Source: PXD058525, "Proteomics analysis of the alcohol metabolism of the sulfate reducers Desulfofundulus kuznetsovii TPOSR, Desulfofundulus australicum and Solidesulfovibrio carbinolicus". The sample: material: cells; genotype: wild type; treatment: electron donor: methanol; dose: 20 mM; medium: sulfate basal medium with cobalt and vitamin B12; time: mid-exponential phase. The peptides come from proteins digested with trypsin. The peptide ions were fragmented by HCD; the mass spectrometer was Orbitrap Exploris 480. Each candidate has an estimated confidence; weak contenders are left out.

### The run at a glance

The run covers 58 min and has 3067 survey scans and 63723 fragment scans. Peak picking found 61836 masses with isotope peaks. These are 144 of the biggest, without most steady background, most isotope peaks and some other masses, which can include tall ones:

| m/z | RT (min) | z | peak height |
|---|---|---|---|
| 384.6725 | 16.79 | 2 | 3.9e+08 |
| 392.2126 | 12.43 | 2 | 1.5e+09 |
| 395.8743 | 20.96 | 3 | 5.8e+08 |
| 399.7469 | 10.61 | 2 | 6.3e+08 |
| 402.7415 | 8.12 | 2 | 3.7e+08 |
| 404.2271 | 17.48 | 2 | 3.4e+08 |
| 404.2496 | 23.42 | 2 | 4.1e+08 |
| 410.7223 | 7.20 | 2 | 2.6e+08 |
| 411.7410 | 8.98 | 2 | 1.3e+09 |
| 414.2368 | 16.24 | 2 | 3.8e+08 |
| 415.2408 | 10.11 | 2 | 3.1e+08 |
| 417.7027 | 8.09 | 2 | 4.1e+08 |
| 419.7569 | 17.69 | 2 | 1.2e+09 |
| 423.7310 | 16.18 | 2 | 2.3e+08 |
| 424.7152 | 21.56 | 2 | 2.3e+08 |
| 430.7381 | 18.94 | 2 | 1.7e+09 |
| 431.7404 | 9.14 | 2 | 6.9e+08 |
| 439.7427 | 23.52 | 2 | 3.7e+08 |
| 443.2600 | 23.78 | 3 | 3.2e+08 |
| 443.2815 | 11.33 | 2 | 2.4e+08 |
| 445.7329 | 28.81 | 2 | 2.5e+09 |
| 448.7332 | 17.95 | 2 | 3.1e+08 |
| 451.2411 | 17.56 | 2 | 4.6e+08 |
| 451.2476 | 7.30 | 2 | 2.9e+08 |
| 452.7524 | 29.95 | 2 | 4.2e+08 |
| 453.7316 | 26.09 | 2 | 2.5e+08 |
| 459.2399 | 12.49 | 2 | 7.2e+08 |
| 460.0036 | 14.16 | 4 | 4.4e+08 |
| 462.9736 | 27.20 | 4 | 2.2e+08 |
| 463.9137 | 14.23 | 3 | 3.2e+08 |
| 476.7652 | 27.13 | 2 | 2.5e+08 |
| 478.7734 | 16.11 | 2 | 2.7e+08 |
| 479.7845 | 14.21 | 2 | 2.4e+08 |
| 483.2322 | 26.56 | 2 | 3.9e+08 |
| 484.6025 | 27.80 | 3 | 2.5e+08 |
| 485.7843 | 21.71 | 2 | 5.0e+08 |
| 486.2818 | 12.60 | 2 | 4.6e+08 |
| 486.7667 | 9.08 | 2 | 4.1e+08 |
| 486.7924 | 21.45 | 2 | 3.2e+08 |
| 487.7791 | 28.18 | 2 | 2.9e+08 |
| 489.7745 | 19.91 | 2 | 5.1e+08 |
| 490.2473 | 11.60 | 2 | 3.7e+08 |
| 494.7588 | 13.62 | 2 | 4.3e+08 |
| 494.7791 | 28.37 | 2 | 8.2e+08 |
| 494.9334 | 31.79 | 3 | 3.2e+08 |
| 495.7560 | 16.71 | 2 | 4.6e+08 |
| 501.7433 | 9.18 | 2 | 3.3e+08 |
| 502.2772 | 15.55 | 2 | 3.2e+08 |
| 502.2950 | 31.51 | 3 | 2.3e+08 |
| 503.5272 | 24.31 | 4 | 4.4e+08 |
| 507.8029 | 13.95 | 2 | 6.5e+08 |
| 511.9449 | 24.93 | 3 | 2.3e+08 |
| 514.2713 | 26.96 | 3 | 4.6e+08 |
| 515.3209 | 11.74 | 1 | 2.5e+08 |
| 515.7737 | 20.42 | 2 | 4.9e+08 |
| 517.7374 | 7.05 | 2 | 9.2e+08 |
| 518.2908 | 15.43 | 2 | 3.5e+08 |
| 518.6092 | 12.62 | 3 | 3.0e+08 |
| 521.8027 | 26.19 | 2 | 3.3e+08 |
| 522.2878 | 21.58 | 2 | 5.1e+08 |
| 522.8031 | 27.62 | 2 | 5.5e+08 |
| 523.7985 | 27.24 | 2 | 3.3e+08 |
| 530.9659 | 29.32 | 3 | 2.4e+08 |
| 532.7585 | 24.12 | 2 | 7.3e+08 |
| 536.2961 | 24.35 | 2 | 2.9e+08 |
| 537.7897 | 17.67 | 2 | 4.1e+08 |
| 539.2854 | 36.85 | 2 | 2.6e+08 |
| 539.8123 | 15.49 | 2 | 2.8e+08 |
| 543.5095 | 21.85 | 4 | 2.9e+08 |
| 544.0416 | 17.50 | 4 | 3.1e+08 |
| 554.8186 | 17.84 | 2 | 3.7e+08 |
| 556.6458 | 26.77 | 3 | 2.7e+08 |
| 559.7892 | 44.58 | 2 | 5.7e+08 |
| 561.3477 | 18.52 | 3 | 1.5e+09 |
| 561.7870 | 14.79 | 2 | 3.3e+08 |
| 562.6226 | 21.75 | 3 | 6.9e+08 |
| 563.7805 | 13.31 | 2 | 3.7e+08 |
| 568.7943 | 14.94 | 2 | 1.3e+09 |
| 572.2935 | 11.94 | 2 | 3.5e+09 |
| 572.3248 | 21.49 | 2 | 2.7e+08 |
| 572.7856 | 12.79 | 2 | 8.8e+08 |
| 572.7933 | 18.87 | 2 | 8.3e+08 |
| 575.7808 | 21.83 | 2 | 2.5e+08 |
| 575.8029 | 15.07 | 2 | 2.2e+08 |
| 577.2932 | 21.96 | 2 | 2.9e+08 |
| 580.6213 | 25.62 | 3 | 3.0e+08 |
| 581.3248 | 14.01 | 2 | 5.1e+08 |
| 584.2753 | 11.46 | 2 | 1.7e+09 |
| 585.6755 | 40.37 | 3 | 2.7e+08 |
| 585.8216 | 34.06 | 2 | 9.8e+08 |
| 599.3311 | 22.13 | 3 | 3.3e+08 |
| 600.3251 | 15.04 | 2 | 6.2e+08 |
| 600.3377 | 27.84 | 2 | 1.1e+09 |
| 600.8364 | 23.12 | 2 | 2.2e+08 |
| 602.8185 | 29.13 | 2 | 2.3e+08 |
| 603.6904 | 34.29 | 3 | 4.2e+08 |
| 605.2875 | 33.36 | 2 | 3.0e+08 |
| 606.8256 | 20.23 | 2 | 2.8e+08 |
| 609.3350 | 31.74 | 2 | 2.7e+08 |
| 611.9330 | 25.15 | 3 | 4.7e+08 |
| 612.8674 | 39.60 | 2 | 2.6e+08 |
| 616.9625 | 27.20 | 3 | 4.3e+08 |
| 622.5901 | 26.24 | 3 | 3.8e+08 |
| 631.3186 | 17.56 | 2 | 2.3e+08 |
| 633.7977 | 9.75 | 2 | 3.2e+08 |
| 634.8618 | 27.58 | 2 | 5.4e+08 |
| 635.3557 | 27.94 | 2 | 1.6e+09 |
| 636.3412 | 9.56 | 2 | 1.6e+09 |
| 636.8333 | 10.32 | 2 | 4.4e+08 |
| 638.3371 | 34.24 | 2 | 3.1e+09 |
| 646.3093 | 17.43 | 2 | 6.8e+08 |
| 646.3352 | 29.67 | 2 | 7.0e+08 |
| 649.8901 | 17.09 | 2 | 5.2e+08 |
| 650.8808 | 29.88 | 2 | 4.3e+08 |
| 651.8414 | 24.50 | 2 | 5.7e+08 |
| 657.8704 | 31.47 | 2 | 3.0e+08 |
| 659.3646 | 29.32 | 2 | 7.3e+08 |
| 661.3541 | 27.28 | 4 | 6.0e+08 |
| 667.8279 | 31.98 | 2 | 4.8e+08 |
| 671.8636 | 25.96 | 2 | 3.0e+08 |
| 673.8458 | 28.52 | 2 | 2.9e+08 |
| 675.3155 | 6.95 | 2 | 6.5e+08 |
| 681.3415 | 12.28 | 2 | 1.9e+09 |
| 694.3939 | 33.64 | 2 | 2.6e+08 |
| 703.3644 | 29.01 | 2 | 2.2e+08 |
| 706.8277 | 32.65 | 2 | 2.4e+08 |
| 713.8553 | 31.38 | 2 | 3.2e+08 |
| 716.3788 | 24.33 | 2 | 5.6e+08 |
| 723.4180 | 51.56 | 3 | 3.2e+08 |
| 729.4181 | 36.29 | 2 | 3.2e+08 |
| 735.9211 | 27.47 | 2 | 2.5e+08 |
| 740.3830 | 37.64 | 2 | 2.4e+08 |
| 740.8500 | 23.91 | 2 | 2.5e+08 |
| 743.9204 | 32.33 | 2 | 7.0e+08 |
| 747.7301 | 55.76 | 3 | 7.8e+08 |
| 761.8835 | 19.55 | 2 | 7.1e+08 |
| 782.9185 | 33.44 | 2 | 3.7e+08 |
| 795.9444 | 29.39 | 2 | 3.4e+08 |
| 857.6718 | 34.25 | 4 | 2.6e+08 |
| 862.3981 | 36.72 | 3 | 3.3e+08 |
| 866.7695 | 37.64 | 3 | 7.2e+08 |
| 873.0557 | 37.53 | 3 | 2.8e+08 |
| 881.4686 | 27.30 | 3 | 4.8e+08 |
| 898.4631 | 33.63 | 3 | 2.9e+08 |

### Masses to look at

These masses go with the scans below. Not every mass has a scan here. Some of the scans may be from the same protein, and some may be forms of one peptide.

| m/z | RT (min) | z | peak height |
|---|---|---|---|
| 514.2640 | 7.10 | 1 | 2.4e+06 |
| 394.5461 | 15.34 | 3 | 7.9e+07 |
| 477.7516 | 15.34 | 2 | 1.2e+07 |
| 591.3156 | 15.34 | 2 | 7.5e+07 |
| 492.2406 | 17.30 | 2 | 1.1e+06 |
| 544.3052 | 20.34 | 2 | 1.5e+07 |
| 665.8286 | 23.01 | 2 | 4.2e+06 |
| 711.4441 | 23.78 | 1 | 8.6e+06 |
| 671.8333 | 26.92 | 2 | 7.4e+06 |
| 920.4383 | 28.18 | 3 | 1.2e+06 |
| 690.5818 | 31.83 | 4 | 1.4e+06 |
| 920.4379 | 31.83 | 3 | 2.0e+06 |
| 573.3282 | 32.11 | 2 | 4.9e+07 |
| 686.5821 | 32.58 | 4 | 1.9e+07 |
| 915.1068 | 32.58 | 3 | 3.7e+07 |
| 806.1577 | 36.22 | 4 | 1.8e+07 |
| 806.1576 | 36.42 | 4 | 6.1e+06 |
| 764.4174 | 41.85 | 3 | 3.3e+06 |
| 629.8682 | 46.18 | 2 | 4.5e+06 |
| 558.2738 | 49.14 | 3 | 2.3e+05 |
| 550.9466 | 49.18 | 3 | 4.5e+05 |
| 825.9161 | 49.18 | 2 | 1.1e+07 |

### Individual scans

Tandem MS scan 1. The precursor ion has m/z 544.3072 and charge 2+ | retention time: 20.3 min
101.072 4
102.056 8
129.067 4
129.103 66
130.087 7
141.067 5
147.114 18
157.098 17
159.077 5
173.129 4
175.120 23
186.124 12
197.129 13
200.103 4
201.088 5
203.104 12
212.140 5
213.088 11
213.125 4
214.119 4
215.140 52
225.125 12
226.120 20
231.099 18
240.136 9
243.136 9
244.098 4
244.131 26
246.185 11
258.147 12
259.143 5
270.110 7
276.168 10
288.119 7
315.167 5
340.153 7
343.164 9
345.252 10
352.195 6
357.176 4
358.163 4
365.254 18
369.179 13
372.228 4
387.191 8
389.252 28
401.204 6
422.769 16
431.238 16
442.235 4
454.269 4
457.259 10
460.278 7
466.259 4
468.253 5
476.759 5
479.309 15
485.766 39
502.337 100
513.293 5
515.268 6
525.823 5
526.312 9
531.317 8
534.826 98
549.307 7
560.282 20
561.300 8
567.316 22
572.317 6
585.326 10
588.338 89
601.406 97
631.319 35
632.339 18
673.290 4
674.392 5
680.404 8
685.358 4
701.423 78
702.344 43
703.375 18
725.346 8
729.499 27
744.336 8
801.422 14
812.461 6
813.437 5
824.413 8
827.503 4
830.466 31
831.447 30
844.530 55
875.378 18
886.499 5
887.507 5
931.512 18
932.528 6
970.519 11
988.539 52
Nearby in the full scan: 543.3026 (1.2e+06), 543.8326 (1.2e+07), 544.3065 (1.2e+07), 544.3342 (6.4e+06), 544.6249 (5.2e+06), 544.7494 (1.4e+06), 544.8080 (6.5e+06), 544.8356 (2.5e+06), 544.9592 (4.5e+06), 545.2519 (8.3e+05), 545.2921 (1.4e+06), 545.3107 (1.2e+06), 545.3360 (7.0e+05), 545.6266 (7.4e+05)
Top hit: VGTELGADVVK
Match confidence: high
Other possibilities: nothing close
Assignments:
y1: 147.11
y2: 246.19
y3: 345.25
y4: 460.28
y5: 531.32
y6: 588.34
y7: 701.42
y8: 830.47
y9: 931.51
y9++: 466.26
y10: 988.54
b2: 157.10
b3: 258.15
b4: 387.19
y1-NH3: 130.09
y8-H2O: 812.46
y8-NH3: 813.44
y9-H2O++: 457.26
y10-H2O: 970.52
y10-H2O++: 485.77
b3-H2O: 240.14
b4-H2O: 369.18
b8-H2O: 725.35
b9-H2O: 824.41
a2: 129.10
int(GTE-H2O): 270.11
int(GTE): 288.12
int(GADV): 343.16
int(LGAD): 357.18
int(GTEL): 401.20
imm E: 102.06
Probably mixed in: ELDKVILTR, charge 2, m/z 543.83; its peaks: y1 175.12, b2 243.14, y2 276.17, b3 358.16, y3 389.25, y4 502.34, b5 585.33, y5 601.41, y6 729.50, y7 844.53

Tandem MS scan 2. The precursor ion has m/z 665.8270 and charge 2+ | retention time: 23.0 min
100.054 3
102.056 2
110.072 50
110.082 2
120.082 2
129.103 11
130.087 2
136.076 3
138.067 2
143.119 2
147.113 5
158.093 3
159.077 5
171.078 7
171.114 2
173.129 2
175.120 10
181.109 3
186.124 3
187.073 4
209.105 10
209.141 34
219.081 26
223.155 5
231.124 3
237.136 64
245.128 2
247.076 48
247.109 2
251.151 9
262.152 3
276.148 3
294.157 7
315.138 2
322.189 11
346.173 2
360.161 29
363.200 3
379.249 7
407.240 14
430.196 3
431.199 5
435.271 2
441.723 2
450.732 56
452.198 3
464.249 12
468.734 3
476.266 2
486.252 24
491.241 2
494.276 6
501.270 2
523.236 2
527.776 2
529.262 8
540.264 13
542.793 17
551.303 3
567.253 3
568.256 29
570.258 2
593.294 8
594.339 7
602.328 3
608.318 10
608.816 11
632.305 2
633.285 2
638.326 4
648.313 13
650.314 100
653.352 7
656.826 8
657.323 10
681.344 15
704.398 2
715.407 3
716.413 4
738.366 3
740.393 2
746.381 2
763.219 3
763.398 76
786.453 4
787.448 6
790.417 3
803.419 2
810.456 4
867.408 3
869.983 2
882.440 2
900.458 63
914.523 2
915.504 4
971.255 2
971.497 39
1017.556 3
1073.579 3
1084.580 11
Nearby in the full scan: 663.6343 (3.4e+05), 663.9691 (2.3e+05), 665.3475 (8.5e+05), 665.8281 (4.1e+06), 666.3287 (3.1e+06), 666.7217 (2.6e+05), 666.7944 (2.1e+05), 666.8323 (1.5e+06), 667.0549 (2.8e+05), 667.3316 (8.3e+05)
Top hit: DMLAHLGETTSR
Match confidence: high
Other possibilities: nothing close
Assignments:
y1: 175.12
y2: 262.15
y3: 363.20
y4: 464.25
y5: 593.29
y6: 650.31
y7: 763.40
y8: 900.46
y8++: 450.73
y9: 971.50
y9++: 486.25
y10: 1084.58
y10++: 542.79
y11++: 608.32
b2: 247.08
b3: 360.16
b4: 431.20
b5: 568.26
b6: 681.34
b7: 738.37
b8: 867.41
y1-NH3: 158.09
y2-NH3: 245.13
y3-NH3: 346.17
y6-H2O: 632.31
y6-NH3: 633.29
y8-H2O: 882.44
y8-H2O++: 441.72
a2: 219.08
a5: 540.26
a6: 653.35
prec-H2O++: 656.83
int(LG-CO): 143.12
int(GE-CO): 159.08
int(LG): 171.11
int(AH-CO): 181.11
int(GE): 187.07
int(AH): 209.11
int(HL-CO): 223.16
int(HL): 251.15
int(LAH): 322.19
int(LAHL): 435.27
imm E: 102.06
imm H: 110.07
y11++ iso1: 608.82
prec-H2O++ iso1: 657.32

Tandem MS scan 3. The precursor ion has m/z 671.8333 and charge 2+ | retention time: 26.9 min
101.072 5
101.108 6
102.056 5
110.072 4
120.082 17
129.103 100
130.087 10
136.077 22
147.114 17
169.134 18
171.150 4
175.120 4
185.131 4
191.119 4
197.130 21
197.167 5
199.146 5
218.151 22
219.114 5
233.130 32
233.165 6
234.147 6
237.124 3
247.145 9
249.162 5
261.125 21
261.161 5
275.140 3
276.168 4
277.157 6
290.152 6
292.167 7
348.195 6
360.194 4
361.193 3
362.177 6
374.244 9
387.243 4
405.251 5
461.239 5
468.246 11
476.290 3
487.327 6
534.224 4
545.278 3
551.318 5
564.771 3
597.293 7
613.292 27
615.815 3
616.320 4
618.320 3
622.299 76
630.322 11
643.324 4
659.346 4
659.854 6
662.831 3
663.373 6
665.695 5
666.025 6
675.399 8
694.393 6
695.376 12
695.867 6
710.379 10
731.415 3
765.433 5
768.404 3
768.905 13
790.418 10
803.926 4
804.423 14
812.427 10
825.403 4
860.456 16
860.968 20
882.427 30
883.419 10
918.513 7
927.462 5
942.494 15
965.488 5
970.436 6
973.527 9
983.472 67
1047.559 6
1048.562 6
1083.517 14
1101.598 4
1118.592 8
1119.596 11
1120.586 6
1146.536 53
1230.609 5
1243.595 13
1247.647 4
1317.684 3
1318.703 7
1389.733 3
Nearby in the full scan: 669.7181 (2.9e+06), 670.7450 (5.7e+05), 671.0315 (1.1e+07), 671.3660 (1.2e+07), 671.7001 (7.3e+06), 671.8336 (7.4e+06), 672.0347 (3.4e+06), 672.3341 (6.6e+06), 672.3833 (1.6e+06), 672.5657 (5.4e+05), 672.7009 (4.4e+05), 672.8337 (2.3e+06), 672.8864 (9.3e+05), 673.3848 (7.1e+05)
Top hit: VPYTGDIESFSK
Match confidence: high
Other possibilities: nothing close
Assignments:
y1: 147.11
y2: 234.15
y4: 468.25
y5: 597.29
y6: 710.38
y7: 825.40
y8: 882.43
y9: 983.47
y10: 1146.54
y11: 1243.60
y11++: 622.30
b2: 197.13
b3: 360.19
b4: 461.24
y1-H2O: 129.10
y1-NH3: 130.09
y10-H2O++: 564.77
y11-H2O++: 613.29
a2: 169.13
prec-H2O++: 662.83
int(PYT): 362.18
int(PYTGD): 534.22
imm K: 101.11
imm E: 102.06
imm F: 120.08
imm Y: 136.08
Probably mixed in: KYLAFAAQAEKDGMIGVAK, charge 3, m/z 671.03; its peaks: y2 218.15, b2 292.17, y4 374.24, b3 405.25, b4 476.29, y5 487.33, b6 694.39, b7 765.43, y8 790.42, y9 918.51, y10 1047.56, y11 1118.59, y13 1317.68

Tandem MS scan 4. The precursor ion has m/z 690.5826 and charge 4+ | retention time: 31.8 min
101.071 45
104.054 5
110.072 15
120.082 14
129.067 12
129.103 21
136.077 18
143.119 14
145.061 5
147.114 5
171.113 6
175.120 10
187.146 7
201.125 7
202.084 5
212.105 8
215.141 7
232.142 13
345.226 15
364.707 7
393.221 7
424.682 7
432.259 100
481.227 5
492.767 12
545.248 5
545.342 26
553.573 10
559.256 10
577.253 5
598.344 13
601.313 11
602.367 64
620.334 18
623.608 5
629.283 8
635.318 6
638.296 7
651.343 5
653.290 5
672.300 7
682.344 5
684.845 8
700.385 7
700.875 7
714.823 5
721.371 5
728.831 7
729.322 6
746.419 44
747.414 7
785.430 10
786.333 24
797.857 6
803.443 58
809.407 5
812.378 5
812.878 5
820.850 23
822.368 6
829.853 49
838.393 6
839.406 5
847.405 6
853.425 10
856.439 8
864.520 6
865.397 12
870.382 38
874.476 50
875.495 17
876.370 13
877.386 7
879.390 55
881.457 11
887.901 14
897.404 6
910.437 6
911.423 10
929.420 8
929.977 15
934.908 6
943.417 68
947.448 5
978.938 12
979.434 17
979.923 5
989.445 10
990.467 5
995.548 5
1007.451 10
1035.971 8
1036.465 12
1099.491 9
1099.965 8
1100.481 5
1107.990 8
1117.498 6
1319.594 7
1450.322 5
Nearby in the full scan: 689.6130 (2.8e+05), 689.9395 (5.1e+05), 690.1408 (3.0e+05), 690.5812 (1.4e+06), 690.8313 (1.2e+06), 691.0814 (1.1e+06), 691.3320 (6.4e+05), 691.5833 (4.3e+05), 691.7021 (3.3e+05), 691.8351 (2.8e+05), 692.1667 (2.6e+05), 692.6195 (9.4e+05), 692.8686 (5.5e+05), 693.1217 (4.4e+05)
Top hit: M[+15.9949]DNDRDLLQMAHDSVQAGGSGLSIGR
Match confidence: high
Other possibilities: nothing close
Assignments:
y1: 175.12
y2: 232.14
y3: 345.23
y4: 432.26
y5: 545.34
y6: 602.37
y8: 746.42
y9: 803.44
y10: 874.48
b7: 876.37
b8: 989.45
b9: 1117.50
b9++: 559.26
b11: 1319.59
b12++: 728.83
b13++: 786.33
b14++: 829.85
b14+++: 553.57
b15++: 879.39
b16++: 943.42
b16+++: 629.28
b17++: 978.94
b18++: 1007.45
b19++: 1035.97
b21++: 1107.99
y8-H2O++: 364.71
y9-H2O: 785.43
y9-H2O++: 393.22
y11-H2O++: 492.77
b9-H2O: 1099.49
b9-NH3: 1100.48
b14-H2O++: 820.85
b15-H2O++: 870.38
b16-NH3++: 934.91
int(AG): 129.07
int(GL-CO): 143.12
int(GS): 145.06
int(GL): 171.11
int(LS): 201.13
int(GGS): 202.08
imm Q: 101.07
imm M: 104.05
imm H: 110.07
b17++ iso1: 979.43
b19++ iso1: 1036.47

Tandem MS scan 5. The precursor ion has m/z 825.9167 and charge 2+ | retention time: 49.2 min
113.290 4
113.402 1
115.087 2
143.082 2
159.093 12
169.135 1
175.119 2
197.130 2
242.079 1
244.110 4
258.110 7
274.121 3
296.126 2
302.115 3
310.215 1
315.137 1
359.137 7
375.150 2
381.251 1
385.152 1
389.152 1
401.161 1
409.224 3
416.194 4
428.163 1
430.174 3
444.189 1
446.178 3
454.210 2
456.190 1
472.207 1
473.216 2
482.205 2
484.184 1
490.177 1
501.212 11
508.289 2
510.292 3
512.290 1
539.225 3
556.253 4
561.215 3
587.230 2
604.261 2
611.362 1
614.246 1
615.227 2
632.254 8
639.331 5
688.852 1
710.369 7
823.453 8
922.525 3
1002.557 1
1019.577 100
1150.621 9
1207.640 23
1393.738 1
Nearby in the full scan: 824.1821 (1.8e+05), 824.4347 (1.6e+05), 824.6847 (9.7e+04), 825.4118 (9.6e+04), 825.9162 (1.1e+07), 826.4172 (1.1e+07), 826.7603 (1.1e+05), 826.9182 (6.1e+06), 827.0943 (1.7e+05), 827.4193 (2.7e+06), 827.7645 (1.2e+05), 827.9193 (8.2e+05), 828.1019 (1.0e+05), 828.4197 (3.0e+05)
Top hit: AADWGMPVLAMVYAR
Match confidence: high
Other possibilities: nothing close
Assignments:
y1: 175.12
y3: 409.22
y4: 508.29
y5: 639.33
y6: 710.37
y7: 823.45
y8: 922.53
y9: 1019.58
y9++: 510.29
y10: 1150.62
y11: 1207.64
b2: 143.08
b3: 258.11
b4: 444.19
b5: 501.21
b6: 632.25
y9-NH3: 1002.56
y12-NH3++: 688.85
b6-H2O: 614.25
a2: 115.09
a4: 416.19
a5: 473.22
a6: 604.26
int(PV-CO): 169.14
int(PV): 197.13
int(WG): 244.11
int(DW-CO): 274.12
int(DW): 302.12
int(PVL): 310.22
int(DWG): 359.14
int(WGM): 375.15
int(PVLA): 381.25
int(ADWG): 430.17
int(WGMP): 472.21
int(DWGM): 490.18
int(PVLAM): 512.29
int(PVLAMV): 611.36
imm W: 159.09

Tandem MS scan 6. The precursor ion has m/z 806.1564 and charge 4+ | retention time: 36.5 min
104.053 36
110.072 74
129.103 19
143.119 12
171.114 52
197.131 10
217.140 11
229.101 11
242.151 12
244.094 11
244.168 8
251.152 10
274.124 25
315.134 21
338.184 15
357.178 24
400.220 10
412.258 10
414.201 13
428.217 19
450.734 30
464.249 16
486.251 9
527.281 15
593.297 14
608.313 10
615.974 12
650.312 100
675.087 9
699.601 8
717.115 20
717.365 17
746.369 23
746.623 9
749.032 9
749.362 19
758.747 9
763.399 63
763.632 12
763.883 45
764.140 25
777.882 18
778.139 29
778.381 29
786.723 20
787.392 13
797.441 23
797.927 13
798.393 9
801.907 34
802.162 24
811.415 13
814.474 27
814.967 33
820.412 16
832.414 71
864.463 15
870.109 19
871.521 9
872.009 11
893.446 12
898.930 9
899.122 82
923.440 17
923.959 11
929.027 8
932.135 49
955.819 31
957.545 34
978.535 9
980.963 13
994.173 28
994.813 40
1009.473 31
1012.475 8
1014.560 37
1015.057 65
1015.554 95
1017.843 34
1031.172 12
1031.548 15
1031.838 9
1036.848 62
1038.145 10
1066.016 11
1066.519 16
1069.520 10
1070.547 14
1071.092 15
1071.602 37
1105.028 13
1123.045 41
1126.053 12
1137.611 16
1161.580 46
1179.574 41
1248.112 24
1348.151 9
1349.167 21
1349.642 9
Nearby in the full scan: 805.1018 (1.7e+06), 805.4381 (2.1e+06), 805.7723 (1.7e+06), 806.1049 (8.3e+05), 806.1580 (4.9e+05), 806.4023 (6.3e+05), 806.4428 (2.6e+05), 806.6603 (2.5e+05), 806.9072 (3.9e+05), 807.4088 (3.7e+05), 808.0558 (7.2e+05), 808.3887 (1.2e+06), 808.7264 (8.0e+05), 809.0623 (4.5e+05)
Compared with scan 2, the neutral mass is about 1890.96 Da heavier. Recurring here: that scan's y4, y5, y6, y7, y8++, y9++ and y11++.
Top hit: LGADAVSLHINLGDETERDMLAHLGETTSR
Match confidence: high
Other possibilities: nothing close
Assignments:
y4: 464.25
y5: 593.30
y6: 650.31
y7: 763.40
y8++: 450.73
y9++: 486.25
y11++: 608.31
y16++: 923.44
y16+++: 615.97
y17++: 980.96
y18++: 1009.47
y19++: 1066.02
y20++: 1123.05
y20+++: 749.03
y21++: 1179.57
y21+++: 786.72
y22++: 1248.11
y22+++: 832.41
y23+++: 870.11
y24++: 1348.15
y24+++: 899.12
y25+++: 932.14
y26+++: 955.82
y27+++: 994.17
y28+++: 1017.84
y28++++: 763.63
y29+++: 1036.85
y29++++: 777.88
b2: 171.11
b3: 242.15
b4: 357.18
b5: 428.22
b6: 527.28
b9: 864.46
b20++: 1069.52
b21++: 1126.05
b22++: 1161.58
b23+++: 820.41
y7-NH3: 746.37
a2: 143.12
a5: 400.22
prec-NH3++++: 801.91
int(GAD): 244.09
int(LH): 251.15
int(GADA): 315.13
int(SLH): 338.18
imm M: 104.05
imm H: 110.07
y20+++ iso1: 749.36
y29++++ iso1: 778.14
prec-NH3++++ iso1: 802.16
y19++ iso1: 1066.52

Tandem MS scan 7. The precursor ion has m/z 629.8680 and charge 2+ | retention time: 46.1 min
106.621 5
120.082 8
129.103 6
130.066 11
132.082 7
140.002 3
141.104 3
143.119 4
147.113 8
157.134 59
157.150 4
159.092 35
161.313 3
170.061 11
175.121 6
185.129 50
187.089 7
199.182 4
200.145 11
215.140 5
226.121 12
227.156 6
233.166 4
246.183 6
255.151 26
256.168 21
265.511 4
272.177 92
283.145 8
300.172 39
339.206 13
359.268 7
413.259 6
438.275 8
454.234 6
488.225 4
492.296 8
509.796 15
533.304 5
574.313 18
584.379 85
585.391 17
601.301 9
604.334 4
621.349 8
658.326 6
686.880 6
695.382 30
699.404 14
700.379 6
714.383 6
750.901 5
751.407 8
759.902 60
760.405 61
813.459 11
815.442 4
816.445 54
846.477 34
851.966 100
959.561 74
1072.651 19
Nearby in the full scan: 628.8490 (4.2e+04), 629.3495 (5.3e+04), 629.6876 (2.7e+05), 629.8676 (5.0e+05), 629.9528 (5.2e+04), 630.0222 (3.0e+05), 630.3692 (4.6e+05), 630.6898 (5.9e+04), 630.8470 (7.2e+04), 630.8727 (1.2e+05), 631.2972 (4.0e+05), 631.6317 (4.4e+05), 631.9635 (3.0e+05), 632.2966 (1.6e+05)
Top hit: WLLFDPQLVK
Match confidence: high
Other possibilities: nothing close
Assignments:
y1: 147.11
y2: 246.18
y3: 359.27
y5: 584.38
y6: 699.40
y7: 846.48
y8: 959.56
y9: 1072.65
b2: 300.17
b3: 413.26
y1-H2O: 129.10
a2: 272.18
prec-NH3++: 621.35
int(PQL): 339.21
int(PQLV): 438.28
int(DPQL): 454.23
imm F: 120.08
imm W: 159.09

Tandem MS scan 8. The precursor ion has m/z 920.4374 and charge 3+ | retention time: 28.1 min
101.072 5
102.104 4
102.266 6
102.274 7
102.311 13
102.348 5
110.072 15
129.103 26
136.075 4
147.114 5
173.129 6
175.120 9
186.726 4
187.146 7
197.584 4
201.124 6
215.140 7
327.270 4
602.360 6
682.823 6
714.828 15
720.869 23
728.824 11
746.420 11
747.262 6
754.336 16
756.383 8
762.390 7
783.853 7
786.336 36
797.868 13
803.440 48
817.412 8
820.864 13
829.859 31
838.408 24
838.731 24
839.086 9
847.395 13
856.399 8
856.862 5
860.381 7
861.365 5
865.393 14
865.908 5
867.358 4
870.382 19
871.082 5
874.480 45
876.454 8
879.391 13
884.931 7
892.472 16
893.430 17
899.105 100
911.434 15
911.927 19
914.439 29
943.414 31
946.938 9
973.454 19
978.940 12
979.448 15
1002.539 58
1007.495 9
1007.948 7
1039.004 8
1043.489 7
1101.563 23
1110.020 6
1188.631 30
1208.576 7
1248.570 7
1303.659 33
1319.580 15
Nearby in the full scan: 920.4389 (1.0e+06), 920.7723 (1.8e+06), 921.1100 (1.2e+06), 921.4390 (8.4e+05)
Same neutral mass as scan 4, at another charge, but 4 min earlier. A modification may sit on another residue here, which would move the fragments between the two sites. The peaks in common include that scan's b15++, b16++, b17++, y1, y6, y8, y9 and y10.
Top hit: MDNDRDLLQM[+15.9949]AHDSVQAGGSGLSIGR
Match confidence: fairly high
Other possibilities: nothing close
Assignments:
y1: 175.12
y6: 602.36
y8: 746.42
y9: 803.44
y10: 874.48
y11: 1002.54
y13: 1188.63
y14: 1303.66
y15++: 720.87
y16++: 756.38
b6: 747.26
b8: 973.45
b11: 1319.58
b12++: 728.82
b13++: 786.34
b14++: 829.86
b15++: 879.39
b16++: 943.41
b17++: 978.94
y18-H2O++: 884.93
b14-H2O++: 820.86
b15-H2O++: 870.38
prec-CH4SO+++: 899.11
prec-H2O+++: 914.44
int(LS-CO): 173.13
int(LS): 201.12
imm Q: 101.07
imm H: 110.07
b17++ iso1: 979.45

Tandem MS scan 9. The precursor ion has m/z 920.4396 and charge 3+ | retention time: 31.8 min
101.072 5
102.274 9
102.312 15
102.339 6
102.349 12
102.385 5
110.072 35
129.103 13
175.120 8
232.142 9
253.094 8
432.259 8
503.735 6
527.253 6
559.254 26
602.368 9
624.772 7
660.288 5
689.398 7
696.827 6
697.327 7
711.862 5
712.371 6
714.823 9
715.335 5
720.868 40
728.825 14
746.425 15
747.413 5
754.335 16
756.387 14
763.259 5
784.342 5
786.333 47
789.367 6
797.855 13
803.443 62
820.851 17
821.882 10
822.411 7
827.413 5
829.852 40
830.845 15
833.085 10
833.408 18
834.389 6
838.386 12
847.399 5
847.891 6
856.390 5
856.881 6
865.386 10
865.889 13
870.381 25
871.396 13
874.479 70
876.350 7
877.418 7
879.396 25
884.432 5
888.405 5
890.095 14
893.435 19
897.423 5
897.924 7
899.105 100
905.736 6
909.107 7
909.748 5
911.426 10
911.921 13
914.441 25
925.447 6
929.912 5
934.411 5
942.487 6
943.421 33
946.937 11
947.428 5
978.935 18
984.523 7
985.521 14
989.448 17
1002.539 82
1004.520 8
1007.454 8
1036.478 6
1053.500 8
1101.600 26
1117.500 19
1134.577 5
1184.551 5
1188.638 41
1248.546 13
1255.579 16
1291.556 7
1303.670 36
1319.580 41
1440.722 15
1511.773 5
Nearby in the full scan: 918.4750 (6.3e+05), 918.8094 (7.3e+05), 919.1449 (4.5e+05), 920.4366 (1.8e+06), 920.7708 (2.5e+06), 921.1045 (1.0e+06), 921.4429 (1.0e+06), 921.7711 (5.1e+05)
Same neutral mass as scan 4, in a different charge state and at about the same time. Recurring here: scan 4's b18++, y1, y2, y4, y6, y8, y9 and y10.
Top hit: M[+15.9949]DNDRDLLQMAHDSVQAGGSGLSIGR
Match confidence: high
Other possibilities: nothing close
Assignments:
y1: 175.12
y2: 232.14
y4: 432.26
y6: 602.37
y7: 689.40
y8: 746.43
y9: 803.44
y10: 874.48
y11: 1002.54
y12: 1101.60
y13: 1188.64
y14: 1303.67
y15: 1440.72
y15++: 720.87
y16: 1511.77
y16++: 756.39
y19++: 942.49
y22++: 1134.58
y24+++: 833.09
b6: 763.26
b7: 876.35
b8: 989.45
b9: 1117.50
b9++: 559.25
b10: 1248.55
b10++: 624.77
b11: 1319.58
b11++: 660.29
b12++: 728.83
b13++: 786.33
b14++: 829.85
b15++: 879.40
b16++: 943.42
b17++: 978.94
b18++: 1007.45
y11-H2O: 984.52
y11-NH3: 985.52
y15-H2O++: 711.86
y18-NH3++: 877.42
b8-CH4SO: 925.45
b9-CH4SO: 1053.50
b10-CH4SO: 1184.55
b14-H2O++: 820.85
b15-H2O++: 870.38
b16-H2O++: 934.41
b24-H2O++: 1255.58
prec-CH4SO+++: 899.11
prec-H2O+++: 914.44
int(HD): 253.09
imm Q: 101.07
imm H: 110.07

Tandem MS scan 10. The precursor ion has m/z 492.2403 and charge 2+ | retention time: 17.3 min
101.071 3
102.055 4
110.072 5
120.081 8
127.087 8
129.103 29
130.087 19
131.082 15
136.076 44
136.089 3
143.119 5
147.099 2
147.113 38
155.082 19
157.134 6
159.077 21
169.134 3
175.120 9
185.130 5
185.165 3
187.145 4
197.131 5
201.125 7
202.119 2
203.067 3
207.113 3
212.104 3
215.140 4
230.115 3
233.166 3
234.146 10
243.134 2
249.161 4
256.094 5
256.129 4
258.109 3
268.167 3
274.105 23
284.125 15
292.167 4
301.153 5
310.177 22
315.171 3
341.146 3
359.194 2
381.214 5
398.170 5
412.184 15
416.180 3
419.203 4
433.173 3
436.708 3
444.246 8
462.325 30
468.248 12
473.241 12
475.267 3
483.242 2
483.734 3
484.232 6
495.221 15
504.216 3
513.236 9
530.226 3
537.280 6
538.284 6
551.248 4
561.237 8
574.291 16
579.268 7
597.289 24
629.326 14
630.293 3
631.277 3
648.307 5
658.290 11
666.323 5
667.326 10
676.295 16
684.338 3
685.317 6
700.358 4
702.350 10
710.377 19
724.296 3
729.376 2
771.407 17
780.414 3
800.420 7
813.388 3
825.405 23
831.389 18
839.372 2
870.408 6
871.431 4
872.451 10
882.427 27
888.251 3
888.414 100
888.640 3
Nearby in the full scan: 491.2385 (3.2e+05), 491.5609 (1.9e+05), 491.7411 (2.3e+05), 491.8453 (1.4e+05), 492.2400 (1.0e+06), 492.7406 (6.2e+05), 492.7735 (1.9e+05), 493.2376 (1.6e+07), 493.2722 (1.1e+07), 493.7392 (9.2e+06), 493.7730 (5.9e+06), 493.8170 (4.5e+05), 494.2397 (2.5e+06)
Compared with scan 3, the neutral mass is about 359.19 Da lighter. The peaks in common include that scan's y1, y2, y4, y5, y6, y7 and y8.
Top hit: TGDIESFSK
Match confidence: high
Other possibilities: nothing close
Assignments:
y1: 147.11
y2: 234.15
y3: 381.21
y4: 468.25
y5: 597.29
y6: 710.38
y7: 825.41
y8: 882.43
b2: 159.08
b3: 274.11
y1-H2O: 129.10
y1-NH3: 130.09
b3-H2O: 256.09
a2: 131.08
imm E: 102.06
imm F: 120.08

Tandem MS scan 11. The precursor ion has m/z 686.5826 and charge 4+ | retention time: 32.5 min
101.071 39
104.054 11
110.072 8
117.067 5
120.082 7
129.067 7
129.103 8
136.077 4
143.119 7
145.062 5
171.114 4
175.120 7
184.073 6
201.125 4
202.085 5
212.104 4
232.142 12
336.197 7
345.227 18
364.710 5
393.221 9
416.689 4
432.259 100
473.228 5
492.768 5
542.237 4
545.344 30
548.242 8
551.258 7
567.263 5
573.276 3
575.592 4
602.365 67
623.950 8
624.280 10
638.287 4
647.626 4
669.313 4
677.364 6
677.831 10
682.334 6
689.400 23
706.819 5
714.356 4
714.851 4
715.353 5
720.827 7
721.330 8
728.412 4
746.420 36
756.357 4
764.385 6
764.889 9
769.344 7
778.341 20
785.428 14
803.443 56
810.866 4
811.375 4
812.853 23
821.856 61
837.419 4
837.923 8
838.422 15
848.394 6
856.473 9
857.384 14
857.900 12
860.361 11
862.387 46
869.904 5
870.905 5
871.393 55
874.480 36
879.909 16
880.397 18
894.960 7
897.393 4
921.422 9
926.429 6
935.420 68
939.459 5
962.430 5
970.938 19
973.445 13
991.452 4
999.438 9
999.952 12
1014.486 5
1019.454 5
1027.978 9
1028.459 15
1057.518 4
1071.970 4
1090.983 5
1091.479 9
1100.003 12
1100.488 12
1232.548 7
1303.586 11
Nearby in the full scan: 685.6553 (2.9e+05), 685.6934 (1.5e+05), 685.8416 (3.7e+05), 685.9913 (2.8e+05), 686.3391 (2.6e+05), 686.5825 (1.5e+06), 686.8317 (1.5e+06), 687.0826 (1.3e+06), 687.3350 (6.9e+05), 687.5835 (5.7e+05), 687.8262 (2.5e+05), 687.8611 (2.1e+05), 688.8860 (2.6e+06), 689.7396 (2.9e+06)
Compared with scan 8, this peptide measures about 15.99 Da lighter. Shared peaks include scan 8's b8, y1, y6, y8, y9 and y10. Moved by the same mass, divided by the ion's charge: that scan's b11 to 1303.59, b12++ to 720.83, b13++ to 778.34, b14++ to 821.86, b15++ to 871.39.
Top hit: MDNDRDLLQMAHDSVQAGGSGLSIGR
Match confidence: high
Other possibilities: nothing close
Assignments:
y1: 175.12
y2: 232.14
y3: 345.23
y4: 432.26
y5: 545.34
y6: 602.37
y7: 689.40
y8: 746.42
y9: 803.44
y10: 874.48
b7: 860.36
b8: 973.45
b9++: 551.26
b10: 1232.55
b11: 1303.59
b12++: 720.83
b13++: 778.34
b14++: 821.86
b14+++: 548.24
b15++: 871.39
b16++: 935.42
b16+++: 623.95
b17++: 970.94
b17+++: 647.63
y7-H2O++: 336.20
y8-H2O: 728.41
y8-H2O++: 364.71
y9-H2O: 785.43
y9-H2O++: 393.22
y10-H2O: 856.47
y11-H2O++: 492.77
b14-H2O++: 812.85
b15-H2O++: 862.39
b17-NH3++: 962.43
b19-NH3++: 1019.45
b21-H2O++: 1090.98
b21-NH3++: 1091.48
int(GS-CO): 117.07
int(AG): 129.07
int(GL-CO): 143.12
int(GS): 145.06
int(GL): 171.11
int(GGS-H2O): 184.07
int(LS): 201.13
int(GGS): 202.09
imm Q: 101.07
imm M: 104.05
imm H: 110.07
b16+++ iso1: 624.28
b12++ iso1: 721.33

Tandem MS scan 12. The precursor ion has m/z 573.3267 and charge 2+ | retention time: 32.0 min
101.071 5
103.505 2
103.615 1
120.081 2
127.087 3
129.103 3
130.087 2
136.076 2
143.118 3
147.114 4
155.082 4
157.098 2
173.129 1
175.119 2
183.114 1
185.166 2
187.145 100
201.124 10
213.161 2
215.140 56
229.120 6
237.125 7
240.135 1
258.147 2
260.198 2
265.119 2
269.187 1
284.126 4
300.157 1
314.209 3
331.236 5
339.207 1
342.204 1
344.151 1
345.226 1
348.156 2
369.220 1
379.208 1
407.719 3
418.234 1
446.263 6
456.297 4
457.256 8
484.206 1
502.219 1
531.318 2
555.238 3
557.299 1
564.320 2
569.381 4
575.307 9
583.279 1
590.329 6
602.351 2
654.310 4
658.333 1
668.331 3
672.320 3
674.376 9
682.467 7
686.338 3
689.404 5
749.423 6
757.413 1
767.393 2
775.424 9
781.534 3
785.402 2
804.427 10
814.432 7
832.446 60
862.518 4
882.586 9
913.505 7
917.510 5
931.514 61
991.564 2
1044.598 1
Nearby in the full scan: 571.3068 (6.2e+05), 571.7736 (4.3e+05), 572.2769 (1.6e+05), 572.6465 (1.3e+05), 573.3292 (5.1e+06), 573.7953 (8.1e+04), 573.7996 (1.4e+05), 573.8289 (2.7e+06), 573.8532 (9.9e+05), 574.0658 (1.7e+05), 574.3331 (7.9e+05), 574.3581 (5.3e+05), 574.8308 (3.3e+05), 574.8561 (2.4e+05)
Top hit: TLVGTVEDAIK
Match confidence: high
Other possibilities: nothing close
Assignments:
y1: 147.11
y2: 260.20
y3: 331.24
y4: 446.26
y5: 575.31
y6: 674.38
y7: 775.42
y8: 832.45
y9: 931.51
y10: 1044.60
b2: 215.14
b3: 314.21
y1-H2O: 129.10
y1-NH3: 130.09
y5-H2O: 557.30
y7-H2O: 757.41
y7-H2O++: 379.21
y8-H2O: 814.43
y8-H2O++: 407.72
y9-H2O: 913.51
y9-H2O++: 457.26
a2: 187.15
prec-H2O++: 564.32
int(VG): 157.10
int(TV-CO): 173.13
int(TV-H2O): 183.11
int(LV-CO): 185.17
int(TV): 201.12
int(LV): 213.16
int(VE): 229.12
int(VGT-H2O): 240.14
int(VGT): 258.15
int(DAI): 300.16

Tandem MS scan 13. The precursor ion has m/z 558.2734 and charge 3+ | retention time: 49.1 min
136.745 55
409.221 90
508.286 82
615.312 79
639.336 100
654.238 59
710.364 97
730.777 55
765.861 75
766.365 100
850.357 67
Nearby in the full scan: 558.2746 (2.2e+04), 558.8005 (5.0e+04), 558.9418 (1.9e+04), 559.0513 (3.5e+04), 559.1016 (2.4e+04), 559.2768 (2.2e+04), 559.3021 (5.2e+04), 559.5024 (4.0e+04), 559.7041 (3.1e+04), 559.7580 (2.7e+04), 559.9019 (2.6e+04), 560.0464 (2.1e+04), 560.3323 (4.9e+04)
Against scan 5, this peptide measures about 21.98 Da heavier. Recurring here: scan 5's y3, y4, y5 and y6. Moved by the same mass: scan 5's b6 to 654.24.
Top hit: AADWGMPVLAMVYAR with a sodium ion in place of a proton (+21.982 Da) (unlocalised)
Match confidence: fairly high
Other possibilities: nothing close
Assignments:
y3: 409.22
y4: 508.29
y5: 639.34
y6: 710.36
y13++: 765.86
b6: 654.24
b8: 850.36
y13++ iso1: 766.37

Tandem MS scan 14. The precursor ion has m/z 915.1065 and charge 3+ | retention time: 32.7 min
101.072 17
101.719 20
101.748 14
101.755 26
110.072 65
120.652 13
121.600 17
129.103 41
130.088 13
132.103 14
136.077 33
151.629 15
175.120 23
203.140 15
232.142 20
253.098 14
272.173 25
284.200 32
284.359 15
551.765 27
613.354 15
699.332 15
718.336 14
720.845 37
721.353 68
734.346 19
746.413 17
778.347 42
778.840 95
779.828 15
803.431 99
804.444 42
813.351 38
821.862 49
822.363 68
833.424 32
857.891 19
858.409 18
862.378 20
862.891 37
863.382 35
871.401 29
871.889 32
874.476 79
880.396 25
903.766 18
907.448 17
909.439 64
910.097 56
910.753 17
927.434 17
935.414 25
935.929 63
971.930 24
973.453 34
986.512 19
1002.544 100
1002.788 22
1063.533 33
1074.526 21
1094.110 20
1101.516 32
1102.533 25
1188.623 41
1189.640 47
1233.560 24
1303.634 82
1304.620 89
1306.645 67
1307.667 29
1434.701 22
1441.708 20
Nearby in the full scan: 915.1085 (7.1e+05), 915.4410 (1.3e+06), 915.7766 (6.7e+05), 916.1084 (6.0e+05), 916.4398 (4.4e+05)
The same neutral mass as scan 11, at another charge and at about the same time. The peaks in common include scan 11's b14++, b15++, b16++, y1, y2, y8, y9 and y10.
Top hit: MDNDRDLLQMAHDSVQAGGSGLSIGR
Match confidence: fairly high
Other possibilities: nothing close
Assignments:
y1: 175.12
y2: 232.14
y8: 746.41
y9: 803.43
y10: 874.48
y11: 1002.54
y13: 1188.62
y14: 1303.63
y25++: 1306.65
b8: 973.45
b9: 1101.52
b13++: 778.35
b14++: 821.86
b15++: 871.40
b16++: 935.41
b14-NH3++: 813.35
b15-H2O++: 862.38
b15-NH3++: 862.89
prec-NH3+++: 909.44
imm Q: 101.07
imm H: 110.07
b14++ iso1: 822.36

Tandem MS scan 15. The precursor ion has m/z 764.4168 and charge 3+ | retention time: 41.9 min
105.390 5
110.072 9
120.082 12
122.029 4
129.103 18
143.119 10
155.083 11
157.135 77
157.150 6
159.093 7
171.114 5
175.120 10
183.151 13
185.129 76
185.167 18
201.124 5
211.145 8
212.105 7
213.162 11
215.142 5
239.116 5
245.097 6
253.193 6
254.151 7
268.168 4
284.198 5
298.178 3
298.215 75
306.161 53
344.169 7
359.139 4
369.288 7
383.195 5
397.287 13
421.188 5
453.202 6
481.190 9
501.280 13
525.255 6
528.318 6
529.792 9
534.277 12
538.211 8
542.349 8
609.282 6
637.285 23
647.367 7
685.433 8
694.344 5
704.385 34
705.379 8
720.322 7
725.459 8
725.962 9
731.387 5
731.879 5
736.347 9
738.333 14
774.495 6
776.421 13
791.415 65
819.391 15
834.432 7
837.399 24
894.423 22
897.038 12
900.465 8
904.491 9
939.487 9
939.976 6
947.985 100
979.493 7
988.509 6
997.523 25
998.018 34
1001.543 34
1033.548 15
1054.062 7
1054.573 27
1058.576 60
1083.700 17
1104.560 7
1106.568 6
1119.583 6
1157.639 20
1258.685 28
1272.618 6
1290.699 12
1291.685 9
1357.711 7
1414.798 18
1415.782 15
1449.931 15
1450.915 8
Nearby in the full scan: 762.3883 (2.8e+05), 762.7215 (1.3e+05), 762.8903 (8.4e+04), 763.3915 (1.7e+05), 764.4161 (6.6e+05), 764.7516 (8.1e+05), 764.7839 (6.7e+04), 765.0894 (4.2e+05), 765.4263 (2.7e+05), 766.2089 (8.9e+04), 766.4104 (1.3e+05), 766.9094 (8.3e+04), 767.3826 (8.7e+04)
Top hit: AIIVPMDHGVTVGPISGLIDMR
Match confidence: high
Other possibilities: nothing close
Assignments:
y1: 175.12
y2: 306.16
y3: 421.19
y4: 534.28
y5: 647.37
y6: 704.39
y7: 791.42
y8: 904.49
y9: 1001.54
y9++: 501.28
y10: 1058.58
y10++: 529.79
y11: 1157.64
y12: 1258.69
y14: 1414.80
y15++: 776.42
y18++: 947.99
y19++: 997.52
y20++: 1054.06
b2: 185.13
b3: 298.22
b4: 397.29
b10: 1033.55
b13: 1290.70
y18-NH3++: 939.49
y19-H2O++: 988.51
a2: 157.14
a4: 369.29
int(GL-CO): 143.12
int(GP): 155.08
int(GL): 171.11
int(PI-CO): 183.15
int(IV-CO): 185.17
int(VT): 201.12
int(PI): 211.15
int(IV): 213.16
int(VGP): 254.15
int(GPI): 268.17
int(GLI): 284.20
int(PIS): 298.18
int(PMDH): 481.19
int(PMDHG): 538.21
int(PMDHGV): 637.29
imm H: 110.07
y19++ iso1: 998.02

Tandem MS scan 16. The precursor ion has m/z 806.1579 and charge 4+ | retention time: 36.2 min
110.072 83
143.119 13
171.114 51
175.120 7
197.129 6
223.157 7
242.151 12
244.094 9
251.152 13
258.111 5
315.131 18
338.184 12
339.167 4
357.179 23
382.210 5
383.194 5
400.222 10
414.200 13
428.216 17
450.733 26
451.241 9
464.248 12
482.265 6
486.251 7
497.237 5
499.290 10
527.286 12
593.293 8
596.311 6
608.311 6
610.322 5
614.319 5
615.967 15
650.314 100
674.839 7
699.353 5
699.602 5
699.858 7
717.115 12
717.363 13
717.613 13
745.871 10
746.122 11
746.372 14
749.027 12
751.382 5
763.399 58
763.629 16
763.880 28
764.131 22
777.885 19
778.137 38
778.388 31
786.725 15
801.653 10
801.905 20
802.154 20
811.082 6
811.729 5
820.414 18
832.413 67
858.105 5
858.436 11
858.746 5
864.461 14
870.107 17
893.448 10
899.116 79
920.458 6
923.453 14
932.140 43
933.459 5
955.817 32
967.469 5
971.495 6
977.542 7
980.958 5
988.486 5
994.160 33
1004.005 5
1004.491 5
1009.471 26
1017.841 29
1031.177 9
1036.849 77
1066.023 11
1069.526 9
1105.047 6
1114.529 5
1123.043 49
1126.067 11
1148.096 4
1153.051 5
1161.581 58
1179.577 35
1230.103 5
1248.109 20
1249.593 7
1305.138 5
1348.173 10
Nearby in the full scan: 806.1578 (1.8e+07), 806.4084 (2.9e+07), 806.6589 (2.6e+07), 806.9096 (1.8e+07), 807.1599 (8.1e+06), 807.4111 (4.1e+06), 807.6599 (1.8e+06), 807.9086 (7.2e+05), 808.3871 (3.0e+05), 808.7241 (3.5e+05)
The same precursor as scan 6 and at about the same time. Shared peaks include that scan's y24+++, y25+++, y26+++, y27+++, y28+++, y28++++, y29+++ and y29++++.
Top hit: LGADAVSLHINLGDETERDMLAHLGETTSR
Match confidence: high
Other possibilities: nothing close
Assignments:
y1: 175.12
y4: 464.25
y5: 593.29
y6: 650.31
y7: 763.40
y8++: 450.73
y9: 971.50
y9++: 486.25
y11++: 608.31
y16++: 923.45
y16+++: 615.97
y17++: 980.96
y18++: 1009.47
y19++: 1066.02
y20++: 1123.04
y20+++: 749.03
y21++: 1179.58
y21+++: 786.73
y22++: 1248.11
y22+++: 832.41
y23+++: 870.11
y24++: 1348.17
y24+++: 899.12
y25+++: 932.14
y26+++: 955.82
y27+++: 994.16
y27++++: 745.87
y28+++: 1017.84
y28++++: 763.63
y29+++: 1036.85
y29++++: 777.89
b2: 171.11
b3: 242.15
b4: 357.18
b5: 428.22
b6: 527.29
b7: 614.32
b9: 864.46
b10: 977.54
b19++: 1004.01
b20++: 1069.53
b21++: 1126.07
b22++: 1161.58
b23++: 1230.10
b23+++: 820.41
b24+++: 858.11
y7-NH3: 746.37
y20-NH3++: 1114.53
b4-H2O: 339.17
b7-H2O: 596.31
a2: 143.12
a5: 400.22
a6: 499.29
prec-H2O++++: 801.65
prec-NH3++++: 801.91
int(LH-CO): 223.16
int(GAD): 244.09
int(LH): 251.15
int(ADA): 258.11
int(GADA): 315.13
int(SLH): 338.18
imm H: 110.07
y27++++ iso1: 746.12
y28++++ iso1: 763.88
y28++++ iso2: 764.13
y29++++ iso1: 778.14
y29++++ iso2: 778.39
prec-NH3++++ iso1: 802.15
b24+++ iso1: 858.44

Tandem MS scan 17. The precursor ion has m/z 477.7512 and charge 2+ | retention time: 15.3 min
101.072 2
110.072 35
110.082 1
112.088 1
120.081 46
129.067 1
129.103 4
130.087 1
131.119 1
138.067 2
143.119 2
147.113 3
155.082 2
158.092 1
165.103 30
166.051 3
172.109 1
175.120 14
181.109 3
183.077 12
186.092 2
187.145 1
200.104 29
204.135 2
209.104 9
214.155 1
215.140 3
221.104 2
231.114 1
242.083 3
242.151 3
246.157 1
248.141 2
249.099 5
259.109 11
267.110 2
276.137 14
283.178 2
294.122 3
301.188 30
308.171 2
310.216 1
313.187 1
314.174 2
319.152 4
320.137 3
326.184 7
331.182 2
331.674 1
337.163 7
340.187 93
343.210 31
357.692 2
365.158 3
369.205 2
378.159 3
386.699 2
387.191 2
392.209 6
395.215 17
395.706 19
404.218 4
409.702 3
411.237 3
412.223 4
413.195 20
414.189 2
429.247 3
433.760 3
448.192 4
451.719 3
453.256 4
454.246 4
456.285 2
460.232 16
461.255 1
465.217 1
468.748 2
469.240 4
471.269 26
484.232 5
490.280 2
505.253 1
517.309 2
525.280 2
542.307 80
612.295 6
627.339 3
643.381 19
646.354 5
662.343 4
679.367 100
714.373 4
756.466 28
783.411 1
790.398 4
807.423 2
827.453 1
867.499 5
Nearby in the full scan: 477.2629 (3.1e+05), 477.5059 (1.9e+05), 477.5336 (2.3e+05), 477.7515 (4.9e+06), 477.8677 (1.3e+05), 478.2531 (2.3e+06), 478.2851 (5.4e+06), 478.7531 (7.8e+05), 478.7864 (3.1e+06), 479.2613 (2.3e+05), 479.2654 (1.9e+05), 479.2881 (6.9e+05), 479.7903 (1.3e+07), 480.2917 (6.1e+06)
Top hit: FQHAQPAR
Match confidence: high
Other possibilities: nothing close
Assignments:
y1: 175.12
y2: 246.16
y3: 343.21
y4: 471.27
y5: 542.31
y6: 679.37
y6++: 340.19
y7: 807.42
y7++: 404.22
b2: 276.14
b3: 413.20
b4: 484.23
b5: 612.30
y1-NH3: 158.09
y3-NH3: 326.18
y4-H2O: 453.26
y4-NH3: 454.25
y5-NH3: 525.28
y6-NH3: 662.34
y6-NH3++: 331.67
y7-NH3: 790.40
y7-NH3++: 395.71
b2-NH3: 259.11
a2: 248.14
prec-H2O++: 468.75
prec-NH3++: 469.24
int(AQ-CO): 172.11
int(HA-CO): 181.11
int(AQ): 200.10
int(HA): 209.10
int(QHA): 337.16
imm Q: 101.07
imm H: 110.07
imm R-NH3: 112.09
imm F: 120.08

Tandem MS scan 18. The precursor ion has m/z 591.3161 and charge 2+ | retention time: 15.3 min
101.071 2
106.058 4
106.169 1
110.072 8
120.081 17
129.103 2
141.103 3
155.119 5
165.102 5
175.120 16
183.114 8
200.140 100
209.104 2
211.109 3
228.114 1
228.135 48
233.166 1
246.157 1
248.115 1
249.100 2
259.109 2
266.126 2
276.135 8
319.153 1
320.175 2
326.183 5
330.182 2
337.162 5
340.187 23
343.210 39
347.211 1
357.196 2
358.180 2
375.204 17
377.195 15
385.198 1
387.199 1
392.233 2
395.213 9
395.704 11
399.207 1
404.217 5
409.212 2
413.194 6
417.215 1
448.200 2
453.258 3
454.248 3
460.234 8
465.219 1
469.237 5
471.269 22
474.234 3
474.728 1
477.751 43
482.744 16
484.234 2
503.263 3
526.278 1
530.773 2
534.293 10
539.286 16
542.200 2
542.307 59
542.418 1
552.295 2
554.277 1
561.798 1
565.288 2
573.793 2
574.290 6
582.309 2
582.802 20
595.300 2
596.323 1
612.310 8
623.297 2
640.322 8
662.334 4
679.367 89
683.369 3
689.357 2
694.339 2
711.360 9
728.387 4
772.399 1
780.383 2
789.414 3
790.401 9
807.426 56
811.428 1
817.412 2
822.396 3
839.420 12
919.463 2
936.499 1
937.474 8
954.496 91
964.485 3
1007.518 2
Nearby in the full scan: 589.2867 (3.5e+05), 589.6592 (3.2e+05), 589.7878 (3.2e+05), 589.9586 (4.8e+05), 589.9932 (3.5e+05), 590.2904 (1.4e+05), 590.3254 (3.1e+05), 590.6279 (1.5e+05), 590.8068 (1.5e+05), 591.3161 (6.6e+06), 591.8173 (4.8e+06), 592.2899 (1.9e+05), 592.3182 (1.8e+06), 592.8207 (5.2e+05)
Relative to scan 17, the neutral mass is about 227.13 Da heavier. The two peak together, so the shorter may have broken off the longer in the ion source. Recurring here: that scan's y2, y3, y4, y5, y6, y6++, y7 and y7++. Moved by the same mass: that scan's b2 to 503.26 (b4 here), b3 to 640.32 (b5 here), b4 to 711.36 (b6 here), b5 to 839.42 (b7 here).
Top hit: NIFQHAQPAR
Match confidence: high
Other possibilities: nothing close
Assignments:
y1: 175.12
y2: 246.16
y3: 343.21
y4: 471.27
y5: 542.31
y6: 679.37
y6++: 340.19
y7: 807.43
y7++: 404.22
y8: 954.50
y8++: 477.75
y9++: 534.29
b2: 228.14
b3: 375.20
b4: 503.26
b5: 640.32
b6: 711.36
b7: 839.42
b9: 1007.52
y3-NH3: 326.18
y4-H2O: 453.26
y4-NH3: 454.25
y6-NH3: 662.33
y7-NH3: 790.40
y7-NH3++: 395.70
y8-NH3: 937.47
y8-NH3++: 469.24
b2-NH3: 211.11
b3-H2O: 357.20
b3-NH3: 358.18
b5-NH3: 623.30
b6-NH3: 694.34
b7-NH3: 822.40
a2: 200.14
a3: 347.21
a6: 683.37
a7: 811.43
prec-H2O++: 582.31
prec-NH3++: 582.80
int(HA): 209.10
int(QH): 266.13
int(FQ): 276.14
int(QHA): 337.16
int(FQH): 413.19
int(QHAQ): 465.22
int(FQHA): 484.23
int(IFQH): 526.28
imm Q: 101.07
imm H: 110.07
imm F: 120.08

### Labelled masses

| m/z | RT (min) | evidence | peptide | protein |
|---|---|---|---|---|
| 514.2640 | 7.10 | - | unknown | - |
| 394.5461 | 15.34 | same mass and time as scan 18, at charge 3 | NIFQHAQPAR | 2-amino-3,7-dideoxy-D-threo-hept-6-ulosonate synthase (A0A4P6HNZ3) |
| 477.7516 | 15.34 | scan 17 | FQHAQPAR | 2-amino-3,7-dideoxy-D-threo-hept-6-ulosonate synthase (A0A4P6HNZ3) |
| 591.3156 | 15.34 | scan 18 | NIFQHAQPAR | 2-amino-3,7-dideoxy-D-threo-hept-6-ulosonate synthase (A0A4P6HNZ3) |
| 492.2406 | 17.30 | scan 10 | TGDIESFSK | 2-amino-3,7-dideoxy-D-threo-hept-6-ulosonate synthase (A0A4P6HNZ3) |
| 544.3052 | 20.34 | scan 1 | VGTELGADVVK | 2-amino-3,7-dideoxy-D-threo-hept-6-ulosonate synthase (A0A4P6HNZ3) |
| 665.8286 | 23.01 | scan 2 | DMLAHLGETTSR | 2-amino-3,7-dideoxy-D-threo-hept-6-ulosonate synthase (A0A4P6HNZ3) |
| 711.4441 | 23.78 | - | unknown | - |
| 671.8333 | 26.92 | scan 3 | VPYTGDIESFSK | 2-amino-3,7-dideoxy-D-threo-hept-6-ulosonate synthase (A0A4P6HNZ3) |
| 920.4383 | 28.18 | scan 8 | MDNDRDLLQM[+15.9949]AHDSVQAGGSGLSIGR | 2-amino-3,7-dideoxy-D-threo-hept-6-ulosonate synthase (A0A4P6HNZ3) |
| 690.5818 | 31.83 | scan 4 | M[+15.9949]DNDRDLLQMAHDSVQAGGSGLSIGR | 2-amino-3,7-dideoxy-D-threo-hept-6-ulosonate synthase (A0A4P6HNZ3) |
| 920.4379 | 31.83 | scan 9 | M[+15.9949]DNDRDLLQMAHDSVQAGGSGLSIGR | 2-amino-3,7-dideoxy-D-threo-hept-6-ulosonate synthase (A0A4P6HNZ3) |
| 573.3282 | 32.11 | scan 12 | TLVGTVEDAIK | 2-amino-3,7-dideoxy-D-threo-hept-6-ulosonate synthase (A0A4P6HNZ3) |
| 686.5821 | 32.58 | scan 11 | MDNDRDLLQMAHDSVQAGGSGLSIGR | 2-amino-3,7-dideoxy-D-threo-hept-6-ulosonate synthase (A0A4P6HNZ3) |
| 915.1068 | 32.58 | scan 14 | MDNDRDLLQMAHDSVQAGGSGLSIGR | 2-amino-3,7-dideoxy-D-threo-hept-6-ulosonate synthase (A0A4P6HNZ3) |
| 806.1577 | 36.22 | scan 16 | LGADAVSLHINLGDETERDMLAHLGETTSR | 2-amino-3,7-dideoxy-D-threo-hept-6-ulosonate synthase (A0A4P6HNZ3) |
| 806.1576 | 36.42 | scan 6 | LGADAVSLHINLGDETERDMLAHLGETTSR | 2-amino-3,7-dideoxy-D-threo-hept-6-ulosonate synthase (A0A4P6HNZ3) |
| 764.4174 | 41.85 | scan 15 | AIIVPMDHGVTVGPISGLIDMR | 2-amino-3,7-dideoxy-D-threo-hept-6-ulosonate synthase (A0A4P6HNZ3) |
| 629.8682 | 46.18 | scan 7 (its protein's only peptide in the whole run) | WLLFDPQLVK | Aquaporin (A0A4P6HRW0) (rests on one peptide) |
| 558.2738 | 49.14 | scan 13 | AADWGMPVLAMVYAR, carrying a sodium ion in place of a proton (+21.982 Da) at an undetermined site | 2-amino-3,7-dideoxy-D-threo-hept-6-ulosonate synthase (A0A4P6HNZ3) |
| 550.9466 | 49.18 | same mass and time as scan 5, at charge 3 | AADWGMPVLAMVYAR | 2-amino-3,7-dideoxy-D-threo-hept-6-ulosonate synthase (A0A4P6HNZ3) |
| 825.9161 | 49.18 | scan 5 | AADWGMPVLAMVYAR | 2-amino-3,7-dideoxy-D-threo-hept-6-ulosonate synthase (A0A4P6HNZ3) |

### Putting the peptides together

- Scans 1, 2, 3, 4, 5, 6, 8, 9, 10, 11, 12, 13, 14, 15, 16, 17 and 18: 11 peptides of 2-amino-3,7-dideoxy-D-threo-hept-6-ulosonate synthase (C3Y92_17720, A0A4P6HNZ3, Solidesulfovibrio carbinolicus). These scans cover residues 20-41, 93-148, 167-189 and 206-241 of its 265 residues.